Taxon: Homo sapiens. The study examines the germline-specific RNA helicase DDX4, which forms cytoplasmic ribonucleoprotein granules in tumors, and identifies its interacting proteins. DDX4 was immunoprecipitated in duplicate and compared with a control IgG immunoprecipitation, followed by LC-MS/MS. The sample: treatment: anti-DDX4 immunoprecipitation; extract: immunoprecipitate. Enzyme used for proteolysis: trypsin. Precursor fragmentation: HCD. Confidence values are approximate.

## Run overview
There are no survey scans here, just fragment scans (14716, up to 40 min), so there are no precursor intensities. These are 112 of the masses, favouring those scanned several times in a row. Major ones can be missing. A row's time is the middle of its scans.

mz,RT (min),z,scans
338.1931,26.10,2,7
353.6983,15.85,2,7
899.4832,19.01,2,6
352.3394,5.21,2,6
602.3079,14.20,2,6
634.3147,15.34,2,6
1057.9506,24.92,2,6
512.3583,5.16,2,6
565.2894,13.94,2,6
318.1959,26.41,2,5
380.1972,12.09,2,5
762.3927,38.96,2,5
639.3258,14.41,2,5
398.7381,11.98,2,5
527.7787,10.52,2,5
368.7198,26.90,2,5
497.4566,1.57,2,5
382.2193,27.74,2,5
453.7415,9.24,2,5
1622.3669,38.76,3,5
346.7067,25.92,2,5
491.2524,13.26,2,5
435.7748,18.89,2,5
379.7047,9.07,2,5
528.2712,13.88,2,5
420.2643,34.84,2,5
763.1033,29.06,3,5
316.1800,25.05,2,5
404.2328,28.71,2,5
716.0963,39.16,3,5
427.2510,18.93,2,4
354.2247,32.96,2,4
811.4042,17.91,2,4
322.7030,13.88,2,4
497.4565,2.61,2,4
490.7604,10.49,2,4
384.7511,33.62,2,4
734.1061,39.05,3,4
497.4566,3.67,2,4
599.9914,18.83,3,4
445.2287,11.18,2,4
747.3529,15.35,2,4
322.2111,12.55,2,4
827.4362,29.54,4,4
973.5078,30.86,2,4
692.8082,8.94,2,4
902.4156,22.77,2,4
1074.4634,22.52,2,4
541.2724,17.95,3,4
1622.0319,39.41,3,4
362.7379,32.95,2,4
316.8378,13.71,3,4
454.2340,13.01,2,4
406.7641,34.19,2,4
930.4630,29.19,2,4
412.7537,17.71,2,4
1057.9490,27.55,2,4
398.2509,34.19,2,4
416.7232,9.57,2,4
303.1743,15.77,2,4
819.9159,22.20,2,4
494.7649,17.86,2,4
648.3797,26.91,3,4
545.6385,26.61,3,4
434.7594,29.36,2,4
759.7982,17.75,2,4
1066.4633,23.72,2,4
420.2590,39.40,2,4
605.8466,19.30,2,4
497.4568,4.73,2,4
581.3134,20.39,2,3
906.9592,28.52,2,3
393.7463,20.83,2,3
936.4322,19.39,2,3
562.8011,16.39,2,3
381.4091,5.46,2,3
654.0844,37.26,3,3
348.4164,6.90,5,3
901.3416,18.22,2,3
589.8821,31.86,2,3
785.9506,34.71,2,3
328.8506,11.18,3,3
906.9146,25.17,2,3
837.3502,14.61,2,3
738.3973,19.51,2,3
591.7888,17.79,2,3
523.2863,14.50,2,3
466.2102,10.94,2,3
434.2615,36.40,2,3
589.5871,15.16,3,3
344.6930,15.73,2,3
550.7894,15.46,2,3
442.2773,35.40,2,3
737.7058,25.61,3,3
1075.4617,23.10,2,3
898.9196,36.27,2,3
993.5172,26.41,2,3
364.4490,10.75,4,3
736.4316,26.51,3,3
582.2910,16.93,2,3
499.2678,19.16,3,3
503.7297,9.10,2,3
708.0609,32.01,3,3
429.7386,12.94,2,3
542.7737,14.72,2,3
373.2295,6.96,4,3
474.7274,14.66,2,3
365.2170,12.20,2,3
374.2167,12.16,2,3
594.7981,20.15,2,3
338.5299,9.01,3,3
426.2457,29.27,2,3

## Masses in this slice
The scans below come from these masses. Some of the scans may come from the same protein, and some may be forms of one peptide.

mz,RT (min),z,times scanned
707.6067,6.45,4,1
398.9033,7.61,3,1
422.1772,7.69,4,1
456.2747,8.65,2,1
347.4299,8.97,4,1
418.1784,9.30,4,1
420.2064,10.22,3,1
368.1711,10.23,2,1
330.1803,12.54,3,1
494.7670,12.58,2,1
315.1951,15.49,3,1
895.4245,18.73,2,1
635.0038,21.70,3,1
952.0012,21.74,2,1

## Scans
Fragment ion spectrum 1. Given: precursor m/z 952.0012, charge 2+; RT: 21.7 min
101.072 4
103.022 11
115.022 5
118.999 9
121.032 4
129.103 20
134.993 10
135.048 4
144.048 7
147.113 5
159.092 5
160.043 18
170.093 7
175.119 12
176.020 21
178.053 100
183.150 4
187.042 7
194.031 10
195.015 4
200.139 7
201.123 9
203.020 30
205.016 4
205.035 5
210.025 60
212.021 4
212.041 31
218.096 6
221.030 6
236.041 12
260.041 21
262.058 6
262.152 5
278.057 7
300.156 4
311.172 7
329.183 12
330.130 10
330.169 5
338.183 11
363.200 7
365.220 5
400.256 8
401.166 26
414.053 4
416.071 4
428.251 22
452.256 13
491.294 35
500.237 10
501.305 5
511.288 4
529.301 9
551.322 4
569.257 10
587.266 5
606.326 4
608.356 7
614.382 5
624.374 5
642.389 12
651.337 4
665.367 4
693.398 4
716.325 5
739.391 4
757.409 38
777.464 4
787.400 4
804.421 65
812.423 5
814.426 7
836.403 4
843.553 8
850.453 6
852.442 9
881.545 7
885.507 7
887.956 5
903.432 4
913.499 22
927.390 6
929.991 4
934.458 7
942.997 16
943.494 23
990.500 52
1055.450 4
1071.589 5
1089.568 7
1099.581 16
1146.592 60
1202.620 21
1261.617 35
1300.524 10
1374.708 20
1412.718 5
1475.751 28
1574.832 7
Top candidate: KAEVTLDGVWPTDKTSR (0.99)
Ion assignments: 804.421 (y(7)), 1146.592 (y(10)), 990.500 (y(8)), 757.409 (b(7)), 491.294 (y(4)), 1261.617 (y(11)), 1475.751 (y(13)), 943.494 (precursor-NH3++), 913.499 (b(9)), 428.251 (b(4)), 1374.708 (y(12)), 1099.581 (b(10)), 942.997 (precursor-H2O++), 329.183 (b(3)), 175.119 (y(1)), 642.389 (b(6)), 852.442 (y(15)++), 529.301 (b(5)), 201.123 (int. VT), 400.256 (a(4)), 885.507 (a(9)), 814.426 (b(8)), 200.139 (b(2)), 1574.832 (y(14)), 311.172 (b(3)-H2O), 363.200 (y(3)), 1089.568 (y(9)), 887.956 (y(16)++), 812.423 (b(15)-H2O++), 501.305 (a(5)), 624.374 (b(6)-H2O), 1412.718 (b(13)), 262.152 (y(2)), 330.169 (int. EVT), 1071.589 (a(10)), 159.092 (Imm-W), 606.326 (y(5)), 739.391 (b(7)-H2O), 511.288 (b(5)-H2O), 300.156 (int. AEV), 787.400 (y(7)-NH3)

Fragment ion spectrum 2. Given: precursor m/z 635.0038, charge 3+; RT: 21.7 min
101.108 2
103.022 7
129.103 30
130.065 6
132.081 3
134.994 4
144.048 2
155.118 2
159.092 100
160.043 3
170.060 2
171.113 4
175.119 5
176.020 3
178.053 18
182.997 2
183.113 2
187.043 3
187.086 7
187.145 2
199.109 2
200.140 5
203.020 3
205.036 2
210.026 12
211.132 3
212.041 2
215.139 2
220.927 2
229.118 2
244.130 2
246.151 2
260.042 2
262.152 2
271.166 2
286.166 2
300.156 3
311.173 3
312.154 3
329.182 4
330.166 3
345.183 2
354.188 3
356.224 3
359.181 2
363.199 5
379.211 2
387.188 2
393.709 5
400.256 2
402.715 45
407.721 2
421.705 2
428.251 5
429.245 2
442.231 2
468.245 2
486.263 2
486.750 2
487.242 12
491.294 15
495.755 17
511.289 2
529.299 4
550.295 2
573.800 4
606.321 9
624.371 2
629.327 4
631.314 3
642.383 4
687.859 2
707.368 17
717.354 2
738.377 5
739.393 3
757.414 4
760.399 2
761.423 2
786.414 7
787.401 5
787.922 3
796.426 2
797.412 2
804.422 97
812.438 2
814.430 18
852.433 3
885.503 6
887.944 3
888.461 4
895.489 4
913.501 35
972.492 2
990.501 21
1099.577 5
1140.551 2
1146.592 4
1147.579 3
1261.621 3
The same neutral mass as scan 1, at another charge and at about the same time. The peaks in common include that scan's y(3), y(4), y(5), y(7), y(8), y(10), y(11) and y(15)++.
Top candidate: KAEVTLDGVWPTDKTSR (0.99)
Ion assignments: 159.092 (Imm-W), 804.422 (y(7)), 402.715 (y(7)++), 913.501 (b(9)), 990.501 (y(8)), 814.430 (b(8)), 707.368 (y(6)), 495.755 (y(8)++), 491.294 (y(4)), 487.242 (y(8)-NH3++), 606.321 (y(5)), 786.414 (y(7)-H2O), 885.503 (a(9)), 428.251 (b(4)), 787.401 (y(7)-NH3), 175.119 (y(1)), 393.709 (y(7)-H2O++), 738.377 (y(13)++), 1099.577 (b(10)), 200.140 (b(2)), 363.199 (y(3)), 757.414 (b(7)), 573.800 (y(10)++), 895.489 (b(9)-H2O), 1146.592 (y(10)), 171.113 (int. PT-CO), 529.299 (b(5)), 642.383 (b(6)), 329.182 (b(3)), 629.327 (precursor-NH3+++), 1261.621 (y(11)), 852.433 (y(15)++), 330.166 (int. EVT), 300.156 (int. AEV), 311.173 (b(3)-H2O), 631.314 (y(11)++), 739.393 (b(7)-H2O), 354.188 (y(6)++), 312.154 (b(3)-NH3), 101.108 (a(1)), 550.295 (b(10)++), 796.426 (b(8)-H2O), 183.113 (b(2)-NH3), 246.151 (y(4)++), 972.492 (y(8)-H2O), 511.289 (b(5)-H2O), 199.109 (int. PT), 262.152 (y(2)), 486.750 (y(8)-H2O++), 187.145 (int. TL-CO), 687.859 (y(12)++), 215.139 (int. TL), 624.371 (b(6)-H2O), 229.118 (int. EV), 797.412 (b(8)-NH3), 442.231 (int. PTDK), 379.211 (b(7)++), 407.721 (b(8)++), 400.256 (a(4)), 387.188 (int. TLDG), 244.130 (int. DK)

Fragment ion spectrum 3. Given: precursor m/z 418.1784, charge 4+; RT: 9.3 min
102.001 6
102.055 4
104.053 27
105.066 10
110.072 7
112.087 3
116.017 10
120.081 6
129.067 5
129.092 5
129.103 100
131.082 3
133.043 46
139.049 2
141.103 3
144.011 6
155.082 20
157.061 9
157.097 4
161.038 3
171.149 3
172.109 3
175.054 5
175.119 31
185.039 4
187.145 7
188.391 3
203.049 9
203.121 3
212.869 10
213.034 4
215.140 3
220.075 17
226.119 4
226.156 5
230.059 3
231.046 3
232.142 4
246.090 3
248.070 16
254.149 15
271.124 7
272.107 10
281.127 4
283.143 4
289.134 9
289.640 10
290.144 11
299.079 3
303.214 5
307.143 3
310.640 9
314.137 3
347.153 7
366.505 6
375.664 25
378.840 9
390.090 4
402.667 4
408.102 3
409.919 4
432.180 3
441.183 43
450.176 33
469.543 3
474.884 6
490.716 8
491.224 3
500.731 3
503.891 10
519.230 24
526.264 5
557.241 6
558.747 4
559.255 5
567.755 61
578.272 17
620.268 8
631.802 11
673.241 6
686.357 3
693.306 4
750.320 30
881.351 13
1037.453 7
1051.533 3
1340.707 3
Top candidate: C[Carbamidomethyl]SC[Carbamidomethyl]KPGVMGDKC[Carbamidomethyl]DR (0.99)
Ion assignments: 129.103 (int. GV-CO), 567.755 (y(10)++), 133.043 (a(1)), 441.183 (y(7)++), 450.176 (y(3)), 175.119 (y(1)), 750.320 (y(6)), 104.053 (Imm-M), 375.664 (y(6)++), 519.230 (y(9)++), 155.082 (int. PG), 220.075 (a(2)), 578.272 (y(4)), 248.070 (b(2)), 254.149 (int. PGV), 881.351 (y(7)), 290.144 (y(2)), 631.802 (y(11)++), 289.640 (y(4)++), 503.891 (y(13)+++), 378.840 (y(10)+++), 289.134 (int. C[Carbamidomethyl]K), 490.716 (y(8)++), 1037.453 (y(9)), 347.153 (y(5)++), 474.884 (y(12)+++), 557.241 (int. PGVMGD), 673.241 (b(6)-NH3), 226.156 (int. KP), 693.306 (y(5)), 281.127 (y(4)-NH3++), 390.090 (b(3)-H2O), 157.097 (int. GV), 558.747 (y(10)-H2O++), 408.102 (b(3)), 432.180 (y(7)-H2O++), 230.059 (b(2)-H2O), 112.087 (Imm-R-NH3)

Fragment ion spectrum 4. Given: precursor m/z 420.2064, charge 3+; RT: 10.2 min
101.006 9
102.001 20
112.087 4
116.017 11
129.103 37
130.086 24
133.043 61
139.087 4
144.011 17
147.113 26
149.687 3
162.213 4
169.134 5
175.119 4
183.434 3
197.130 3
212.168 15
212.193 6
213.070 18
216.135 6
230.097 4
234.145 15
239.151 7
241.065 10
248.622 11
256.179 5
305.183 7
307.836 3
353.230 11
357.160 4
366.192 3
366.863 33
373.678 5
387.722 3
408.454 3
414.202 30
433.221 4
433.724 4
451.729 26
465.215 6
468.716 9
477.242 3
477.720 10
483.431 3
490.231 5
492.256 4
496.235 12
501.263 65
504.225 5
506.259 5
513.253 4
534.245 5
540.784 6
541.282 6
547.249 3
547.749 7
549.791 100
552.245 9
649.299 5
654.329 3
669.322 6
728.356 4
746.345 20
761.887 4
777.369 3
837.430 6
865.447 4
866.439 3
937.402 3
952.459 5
Top candidate: C[Carbamidomethyl]PVRPPSC[Carbamidomethyl]ASK (0.99)
Ion assignments: 549.791 (y(10)++), 501.263 (y(9)++), 133.043 (a(1)), 129.103 (y(1)-H2O), 366.863 (y(10)+++), 414.202 (precursor-H2O+++), 451.729 (y(8)++), 147.113 (y(1)), 130.086 (y(1)-NH3), 746.345 (y(7)), 234.145 (y(2)), 496.235 (b(4)-NH3), 353.230 (int. PVR), 248.622 (b(4)-NH3++), 477.720 (b(8)++), 552.245 (y(5)), 468.716 (b(8)-H2O++), 305.183 (y(3)), 547.749 (b(10)-H2O++), 541.282 (y(10)-NH3++), 216.135 (y(2)-H2O), 465.215 (y(4)), 540.784 (y(10)-H2O++), 169.134 (int. PV-CO), 649.299 (y(6)), 256.179 (int. VR), 373.678 (y(7)++), 357.160 (b(3)), 230.097 (a(2)), 492.256 (y(9)-H2O++), 112.087 (Imm-R-NH3), 777.369 (b(7)-NH3), 937.402 (b(8)-NH3), 197.130 (int. PV)

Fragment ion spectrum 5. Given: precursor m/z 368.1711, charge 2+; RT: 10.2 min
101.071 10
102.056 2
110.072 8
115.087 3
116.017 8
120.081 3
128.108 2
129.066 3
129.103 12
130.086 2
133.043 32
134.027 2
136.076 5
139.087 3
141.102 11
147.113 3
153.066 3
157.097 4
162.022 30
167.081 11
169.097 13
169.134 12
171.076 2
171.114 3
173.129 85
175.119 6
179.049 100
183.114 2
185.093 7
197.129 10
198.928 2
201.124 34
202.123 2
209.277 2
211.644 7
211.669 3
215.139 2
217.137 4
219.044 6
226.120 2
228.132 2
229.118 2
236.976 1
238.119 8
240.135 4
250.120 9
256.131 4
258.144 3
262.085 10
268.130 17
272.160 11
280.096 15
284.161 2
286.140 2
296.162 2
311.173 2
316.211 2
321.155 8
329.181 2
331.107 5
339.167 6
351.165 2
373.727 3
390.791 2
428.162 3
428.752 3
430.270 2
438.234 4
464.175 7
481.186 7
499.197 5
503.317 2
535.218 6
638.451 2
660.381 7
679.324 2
Top candidate: TVAPSTC[Carbamidomethyl] (0.80)
Ion assignments: 179.049 (y(1)), 173.129 (a(2)), 201.124 (b(2)), 133.043 (Imm-C(cam)), 268.130 (int. PST-H2O), 280.096 (y(2)), 169.097 (int. AP), 167.081 (int. PS-H2O), 141.102 (int. AP-CO), 272.160 (b(3)), 262.085 (y(2)-H2O), 238.119 (int. APS-H2O), 185.093 (int. PS), 535.218 (y(5)), 438.234 (b(5)-H2O), 256.131 (int. APS), 157.097 (int. PS-CO), 171.114 (int. VA), 286.140 (int. PST), 183.114 (b(2)-H2O)

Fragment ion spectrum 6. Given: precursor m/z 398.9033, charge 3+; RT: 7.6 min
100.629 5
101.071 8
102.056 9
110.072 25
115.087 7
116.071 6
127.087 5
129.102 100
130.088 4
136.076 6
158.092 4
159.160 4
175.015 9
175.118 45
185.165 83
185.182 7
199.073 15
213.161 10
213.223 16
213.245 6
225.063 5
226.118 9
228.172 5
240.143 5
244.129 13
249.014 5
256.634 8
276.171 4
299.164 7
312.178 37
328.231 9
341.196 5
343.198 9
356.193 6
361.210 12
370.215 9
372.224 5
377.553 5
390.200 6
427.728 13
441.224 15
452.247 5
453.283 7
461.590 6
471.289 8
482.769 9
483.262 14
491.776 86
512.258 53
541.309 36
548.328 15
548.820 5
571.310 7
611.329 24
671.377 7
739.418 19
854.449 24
Top candidate: unassigned

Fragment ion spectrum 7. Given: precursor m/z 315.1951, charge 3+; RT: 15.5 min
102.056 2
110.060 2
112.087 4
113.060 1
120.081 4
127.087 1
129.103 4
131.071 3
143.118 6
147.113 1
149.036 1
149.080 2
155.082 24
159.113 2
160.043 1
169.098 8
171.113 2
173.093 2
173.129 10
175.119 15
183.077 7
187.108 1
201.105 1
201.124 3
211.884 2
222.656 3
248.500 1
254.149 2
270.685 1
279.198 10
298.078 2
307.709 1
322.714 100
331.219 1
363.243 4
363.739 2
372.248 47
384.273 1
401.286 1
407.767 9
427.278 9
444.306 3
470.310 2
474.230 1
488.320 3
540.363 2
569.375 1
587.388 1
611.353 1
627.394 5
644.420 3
Top candidate: EAVSLLRR (0.99)
Ion assignments: 322.714 (y(5)++), 372.248 (y(6)++), 175.119 (y(1)), 173.129 (int. SL-CO), 279.198 (y(4)++), 407.767 (y(7)++), 427.278 (y(3)-NH3), 169.098 (int. VS-H2O), 183.077 (b(2)-H2O), 143.118 (int. AV-CO), 627.394 (y(5)-NH3), 112.087 (Imm-R-NH3), 363.243 (y(6)-H2O++), 201.124 (int. SL), 222.656 (y(3)++), 644.420 (y(5)), 444.306 (y(3)), 173.093 (a(2)), 540.363 (y(4)-NH3), 102.056 (a(1)), 470.310 (int. SLLR), 159.113 (int. VS-CO), 171.113 (int. AV), 363.739 (y(6)-NH3++), 187.108 (int. VS), 270.685 (y(4)-NH3++), 248.500 (y(6)+++), 331.219 (y(2))

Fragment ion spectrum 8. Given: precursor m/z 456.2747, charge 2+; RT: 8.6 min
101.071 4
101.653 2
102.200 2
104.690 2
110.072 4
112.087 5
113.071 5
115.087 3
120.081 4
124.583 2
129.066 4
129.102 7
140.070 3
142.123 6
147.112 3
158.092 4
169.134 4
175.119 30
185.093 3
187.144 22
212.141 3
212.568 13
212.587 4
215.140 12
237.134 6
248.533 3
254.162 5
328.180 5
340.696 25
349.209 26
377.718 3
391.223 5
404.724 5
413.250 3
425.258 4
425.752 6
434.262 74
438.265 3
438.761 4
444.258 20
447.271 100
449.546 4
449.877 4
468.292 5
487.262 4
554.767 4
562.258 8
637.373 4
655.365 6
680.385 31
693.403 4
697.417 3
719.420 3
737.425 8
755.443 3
Top candidate: LTPRPATR (0.65)
Ion assignments: 447.271 (precursor-H2O++), 680.385 (y(6)-NH3), 175.119 (y(1)), 349.209 (y(6)++), 340.696 (y(6)-NH3++), 187.144 (a(2)), 444.258 (y(4)), 215.140 (b(2)), 737.425 (b(7)), 468.292 (b(4)), 112.087 (Imm-R-NH3), 391.223 (y(7)-NH3++), 254.162 (int. PR), 158.092 (y(1)-NH3), 719.420 (b(7)-H2O), 697.417 (y(6))

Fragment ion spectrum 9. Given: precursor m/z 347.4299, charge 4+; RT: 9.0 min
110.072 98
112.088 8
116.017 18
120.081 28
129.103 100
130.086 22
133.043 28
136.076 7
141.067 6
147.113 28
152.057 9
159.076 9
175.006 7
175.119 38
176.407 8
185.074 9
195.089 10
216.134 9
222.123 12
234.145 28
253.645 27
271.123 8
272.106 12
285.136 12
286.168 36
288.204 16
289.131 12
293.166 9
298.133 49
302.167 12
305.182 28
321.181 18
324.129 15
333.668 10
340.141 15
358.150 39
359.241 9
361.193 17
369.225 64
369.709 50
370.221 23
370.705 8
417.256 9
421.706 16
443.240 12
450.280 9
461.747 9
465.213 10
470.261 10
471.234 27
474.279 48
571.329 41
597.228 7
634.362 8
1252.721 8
Relative to scan 4, the neutral mass is about 128.09 Da heavier. Recurring here: that scan's y(1), y(2), y(3) and y(4).
Top candidate: KC[Carbamidomethyl]PVRPPSC[Carbamidomethyl]ASK (0.99)
Ion assignments: 129.103 (y(1)-H2O), 369.709 (b(6)++), 234.145 (y(2)), 147.113 (y(1)), 133.043 (Imm-C(cam)), 305.182 (y(3)), 130.086 (y(1)-NH3), 321.181 (b(5)++), 361.193 (b(6)-NH3++), 289.131 (b(2)), 272.106 (b(2)-NH3), 465.213 (y(4)), 461.747 (b(8)++), 216.134 (y(2)-H2O), 450.280 (int. PVRP), 634.362 (int. PVRPPS), 112.088 (Imm-R-NH3), 271.123 (b(2)-H2O)

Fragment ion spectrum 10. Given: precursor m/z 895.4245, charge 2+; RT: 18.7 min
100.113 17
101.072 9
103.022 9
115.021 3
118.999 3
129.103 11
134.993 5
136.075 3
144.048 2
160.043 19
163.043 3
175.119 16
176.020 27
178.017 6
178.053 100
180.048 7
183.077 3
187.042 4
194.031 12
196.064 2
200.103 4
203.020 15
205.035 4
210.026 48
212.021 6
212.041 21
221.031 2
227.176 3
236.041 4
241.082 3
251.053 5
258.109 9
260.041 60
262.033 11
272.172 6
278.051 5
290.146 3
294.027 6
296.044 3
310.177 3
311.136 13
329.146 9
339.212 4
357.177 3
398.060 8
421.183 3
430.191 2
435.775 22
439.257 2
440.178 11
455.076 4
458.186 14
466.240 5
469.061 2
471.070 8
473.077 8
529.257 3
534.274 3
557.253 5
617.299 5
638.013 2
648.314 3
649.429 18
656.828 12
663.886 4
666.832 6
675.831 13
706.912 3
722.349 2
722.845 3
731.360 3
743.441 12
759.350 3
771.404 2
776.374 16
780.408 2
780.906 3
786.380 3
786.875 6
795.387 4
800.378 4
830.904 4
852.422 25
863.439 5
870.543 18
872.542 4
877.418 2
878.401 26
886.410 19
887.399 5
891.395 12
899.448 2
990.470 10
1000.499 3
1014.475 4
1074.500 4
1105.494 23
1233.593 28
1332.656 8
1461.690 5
Top candidate: no reliable match

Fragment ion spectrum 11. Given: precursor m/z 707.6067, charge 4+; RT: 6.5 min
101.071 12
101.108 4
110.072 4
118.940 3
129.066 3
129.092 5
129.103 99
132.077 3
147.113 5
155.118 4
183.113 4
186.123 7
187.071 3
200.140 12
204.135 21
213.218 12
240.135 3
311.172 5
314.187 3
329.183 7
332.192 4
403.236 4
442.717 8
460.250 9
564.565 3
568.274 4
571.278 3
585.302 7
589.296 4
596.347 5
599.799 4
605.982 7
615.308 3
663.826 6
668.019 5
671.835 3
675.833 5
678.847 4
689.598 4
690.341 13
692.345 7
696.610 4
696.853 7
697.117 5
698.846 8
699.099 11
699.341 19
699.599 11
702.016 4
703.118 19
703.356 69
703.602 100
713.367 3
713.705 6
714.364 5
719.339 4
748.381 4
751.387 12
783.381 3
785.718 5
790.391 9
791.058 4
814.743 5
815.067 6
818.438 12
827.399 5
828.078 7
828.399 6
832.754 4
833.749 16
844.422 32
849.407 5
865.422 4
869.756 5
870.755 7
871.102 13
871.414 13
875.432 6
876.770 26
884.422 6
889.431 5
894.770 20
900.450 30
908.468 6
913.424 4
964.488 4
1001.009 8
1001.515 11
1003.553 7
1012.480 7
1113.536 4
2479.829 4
Top candidate: no confident match

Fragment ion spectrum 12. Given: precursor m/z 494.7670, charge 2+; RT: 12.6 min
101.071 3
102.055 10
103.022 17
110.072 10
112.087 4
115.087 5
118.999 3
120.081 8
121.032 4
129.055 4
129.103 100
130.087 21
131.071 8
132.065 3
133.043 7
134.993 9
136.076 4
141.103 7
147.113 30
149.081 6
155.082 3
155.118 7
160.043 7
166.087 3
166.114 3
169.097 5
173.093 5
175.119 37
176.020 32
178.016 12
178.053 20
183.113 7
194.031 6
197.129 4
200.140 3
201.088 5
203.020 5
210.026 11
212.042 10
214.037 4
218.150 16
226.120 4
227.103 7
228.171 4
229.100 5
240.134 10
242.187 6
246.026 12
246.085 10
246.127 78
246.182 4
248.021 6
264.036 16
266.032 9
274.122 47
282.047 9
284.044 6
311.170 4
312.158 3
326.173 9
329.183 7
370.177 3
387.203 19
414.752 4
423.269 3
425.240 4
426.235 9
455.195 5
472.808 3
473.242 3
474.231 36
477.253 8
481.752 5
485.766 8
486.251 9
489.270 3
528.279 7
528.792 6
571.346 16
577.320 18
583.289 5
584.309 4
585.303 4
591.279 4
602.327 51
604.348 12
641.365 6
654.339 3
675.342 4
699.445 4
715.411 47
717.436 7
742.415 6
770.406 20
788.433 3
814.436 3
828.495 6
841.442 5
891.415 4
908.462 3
Top candidate: C[Carbamidomethyl]LIKSPDR (0.99)
Ion assignments: 246.127 (a(2)), 274.122 (b(2)), 715.411 (y(6)), 175.119 (y(1)), 474.231 (y(4)), 387.203 (b(3)), 486.251 (precursor-NH3++), 485.766 (precursor-H2O++), 133.043 (a(1)), 828.495 (y(7)), 585.303 (b(5)-NH3), 112.087 (Imm-R-NH3), 414.752 (y(7)++)

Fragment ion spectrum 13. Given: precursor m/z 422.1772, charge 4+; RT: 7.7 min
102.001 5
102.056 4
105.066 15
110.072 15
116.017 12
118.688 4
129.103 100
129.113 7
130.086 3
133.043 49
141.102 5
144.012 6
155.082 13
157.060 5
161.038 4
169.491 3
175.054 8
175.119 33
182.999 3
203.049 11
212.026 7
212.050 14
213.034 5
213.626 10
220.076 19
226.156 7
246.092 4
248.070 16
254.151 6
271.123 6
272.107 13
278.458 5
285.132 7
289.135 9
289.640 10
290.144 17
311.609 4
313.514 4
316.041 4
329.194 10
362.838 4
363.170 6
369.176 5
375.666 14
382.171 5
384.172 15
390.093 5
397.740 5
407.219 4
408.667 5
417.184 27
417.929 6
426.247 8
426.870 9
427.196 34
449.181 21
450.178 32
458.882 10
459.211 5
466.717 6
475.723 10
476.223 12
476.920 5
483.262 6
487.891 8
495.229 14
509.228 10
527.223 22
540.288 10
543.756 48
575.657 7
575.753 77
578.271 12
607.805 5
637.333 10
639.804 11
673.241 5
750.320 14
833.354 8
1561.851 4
Compared with scan 3, the neutral mass is about 16.00 Da heavier. The peaks in common include scan 3's b(2), y(1), y(2), y(3), y(4), y(4)++, y(6) and y(6)++. Moved by the same mass, divided by the ion's charge: scan 3's y(7)++ to 449.181, y(9)++ to 527.223, y(10)++ to 575.753, y(10)+++ to 384.172, y(11)++ to 639.804.
Top candidate: C[Carbamidomethyl]SC[Carbamidomethyl]KPGVM[Oxidation]GDKC[Carbamidomethyl]DR (0.99)
Ion assignments: 575.753 (y(10)++), 133.043 (a(1)), 543.756 (y(10)-CH4SO++), 175.119 (y(1)), 450.178 (y(3)), 417.184 (y(7)-CH4SO++), 527.223 (y(9)++), 449.181 (y(7)++), 220.076 (a(2)), 290.144 (y(2)), 248.070 (b(2)), 384.172 (y(10)+++), 495.229 (y(9)-CH4SO++), 750.320 (y(6)), 375.666 (y(6)++), 578.271 (y(4)), 639.804 (y(11)++), 289.640 (y(4)++), 509.228 (y(13)+++), 426.870 (y(11)+++), 833.354 (y(7)-CH4SO), 129.113 (Imm-R), 254.151 (int. PGV), 607.805 (y(11)-CH4SO++), 390.093 (b(3)-H2O), 673.241 (b(6)-NH3), 382.171 (y(13)++++)

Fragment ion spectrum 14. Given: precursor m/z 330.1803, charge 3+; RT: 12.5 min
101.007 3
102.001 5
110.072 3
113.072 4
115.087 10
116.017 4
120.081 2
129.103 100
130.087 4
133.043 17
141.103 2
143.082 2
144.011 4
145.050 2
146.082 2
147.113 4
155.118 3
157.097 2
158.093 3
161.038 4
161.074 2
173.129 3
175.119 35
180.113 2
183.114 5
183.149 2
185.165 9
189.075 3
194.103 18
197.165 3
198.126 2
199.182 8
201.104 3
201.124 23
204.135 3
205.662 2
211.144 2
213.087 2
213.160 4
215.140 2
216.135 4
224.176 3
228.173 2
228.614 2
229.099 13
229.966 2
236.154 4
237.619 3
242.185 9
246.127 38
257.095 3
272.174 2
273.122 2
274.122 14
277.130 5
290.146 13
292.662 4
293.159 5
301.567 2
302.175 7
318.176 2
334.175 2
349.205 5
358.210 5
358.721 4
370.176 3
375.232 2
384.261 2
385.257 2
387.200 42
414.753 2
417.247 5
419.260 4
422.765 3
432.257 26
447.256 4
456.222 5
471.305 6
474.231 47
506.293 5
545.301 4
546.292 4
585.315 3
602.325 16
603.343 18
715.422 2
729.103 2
Same neutral mass as scan 12, at another charge and at about the same time. Shared peaks include that scan's b(2), y(1), y(4) and y(7)++.
Top candidate: C[Carbamidomethyl]LIKSPDR (0.99)
Ion assignments: 474.231 (y(4)), 246.127 (a(2)), 175.119 (y(1)), 194.103 (y(3)++), 133.043 (a(1)), 274.122 (b(2)), 290.146 (y(2)), 242.185 (int. IK), 456.222 (y(4)-H2O), 293.159 (b(5)-NH3++), 358.210 (y(6)++), 349.205 (y(6)-H2O++), 216.135 (int. KS), 292.662 (b(5)-H2O++), 237.619 (y(4)++), 158.093 (y(1)-NH3), 370.176 (y(3)-NH3), 414.753 (y(7)++), 228.614 (y(4)-H2O++), 273.122 (y(2)-NH3), 198.126 (int. KS-H2O), 213.087 (int. PD)

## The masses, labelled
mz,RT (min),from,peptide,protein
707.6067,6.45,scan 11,unknown,-
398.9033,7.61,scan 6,unknown,-
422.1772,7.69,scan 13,C[Carbamidomethyl]SC[Carbamidomethyl]KPGVM[Oxidation]GDKC[Carbamidomethyl]DR,LAMC1
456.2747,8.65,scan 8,LTPRPATR (uncertain),"NUP98, if the peptide is right"
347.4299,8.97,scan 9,KC[Carbamidomethyl]PVRPPSC[Carbamidomethyl]ASK,PKP1
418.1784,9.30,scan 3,C[Carbamidomethyl]SC[Carbamidomethyl]KPGVMGDKC[Carbamidomethyl]DR,LAMC1
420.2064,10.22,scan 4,C[Carbamidomethyl]PVRPPSC[Carbamidomethyl]ASK,PKP1
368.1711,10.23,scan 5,TVAPSTC[Carbamidomethyl] (uncertain),-
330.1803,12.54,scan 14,C[Carbamidomethyl]LIKSPDR,NUP98
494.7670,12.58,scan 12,C[Carbamidomethyl]LIKSPDR,NUP98
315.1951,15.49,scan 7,EAVSLLRR,PKP1
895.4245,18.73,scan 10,unknown,-
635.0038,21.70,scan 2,KAEVTLDGVWPTDKTSR,NUP98
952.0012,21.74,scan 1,KAEVTLDGVWPTDKTSR,NUP98

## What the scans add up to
- Scans 1, 2, 12 and 14: 2 peptides of Nuclear pore complex protein Nup98-Nup96 (NUP98, P52948). These scans cover residues 818-842 of its 1817 residues. Scan 8 may belong here too.
- Scans 4, 7 and 9: 3 peptides of Plakophilin-1 (PKP1, Q13835). These scans cover residues 198-209 and 333-340 of its 747 residues.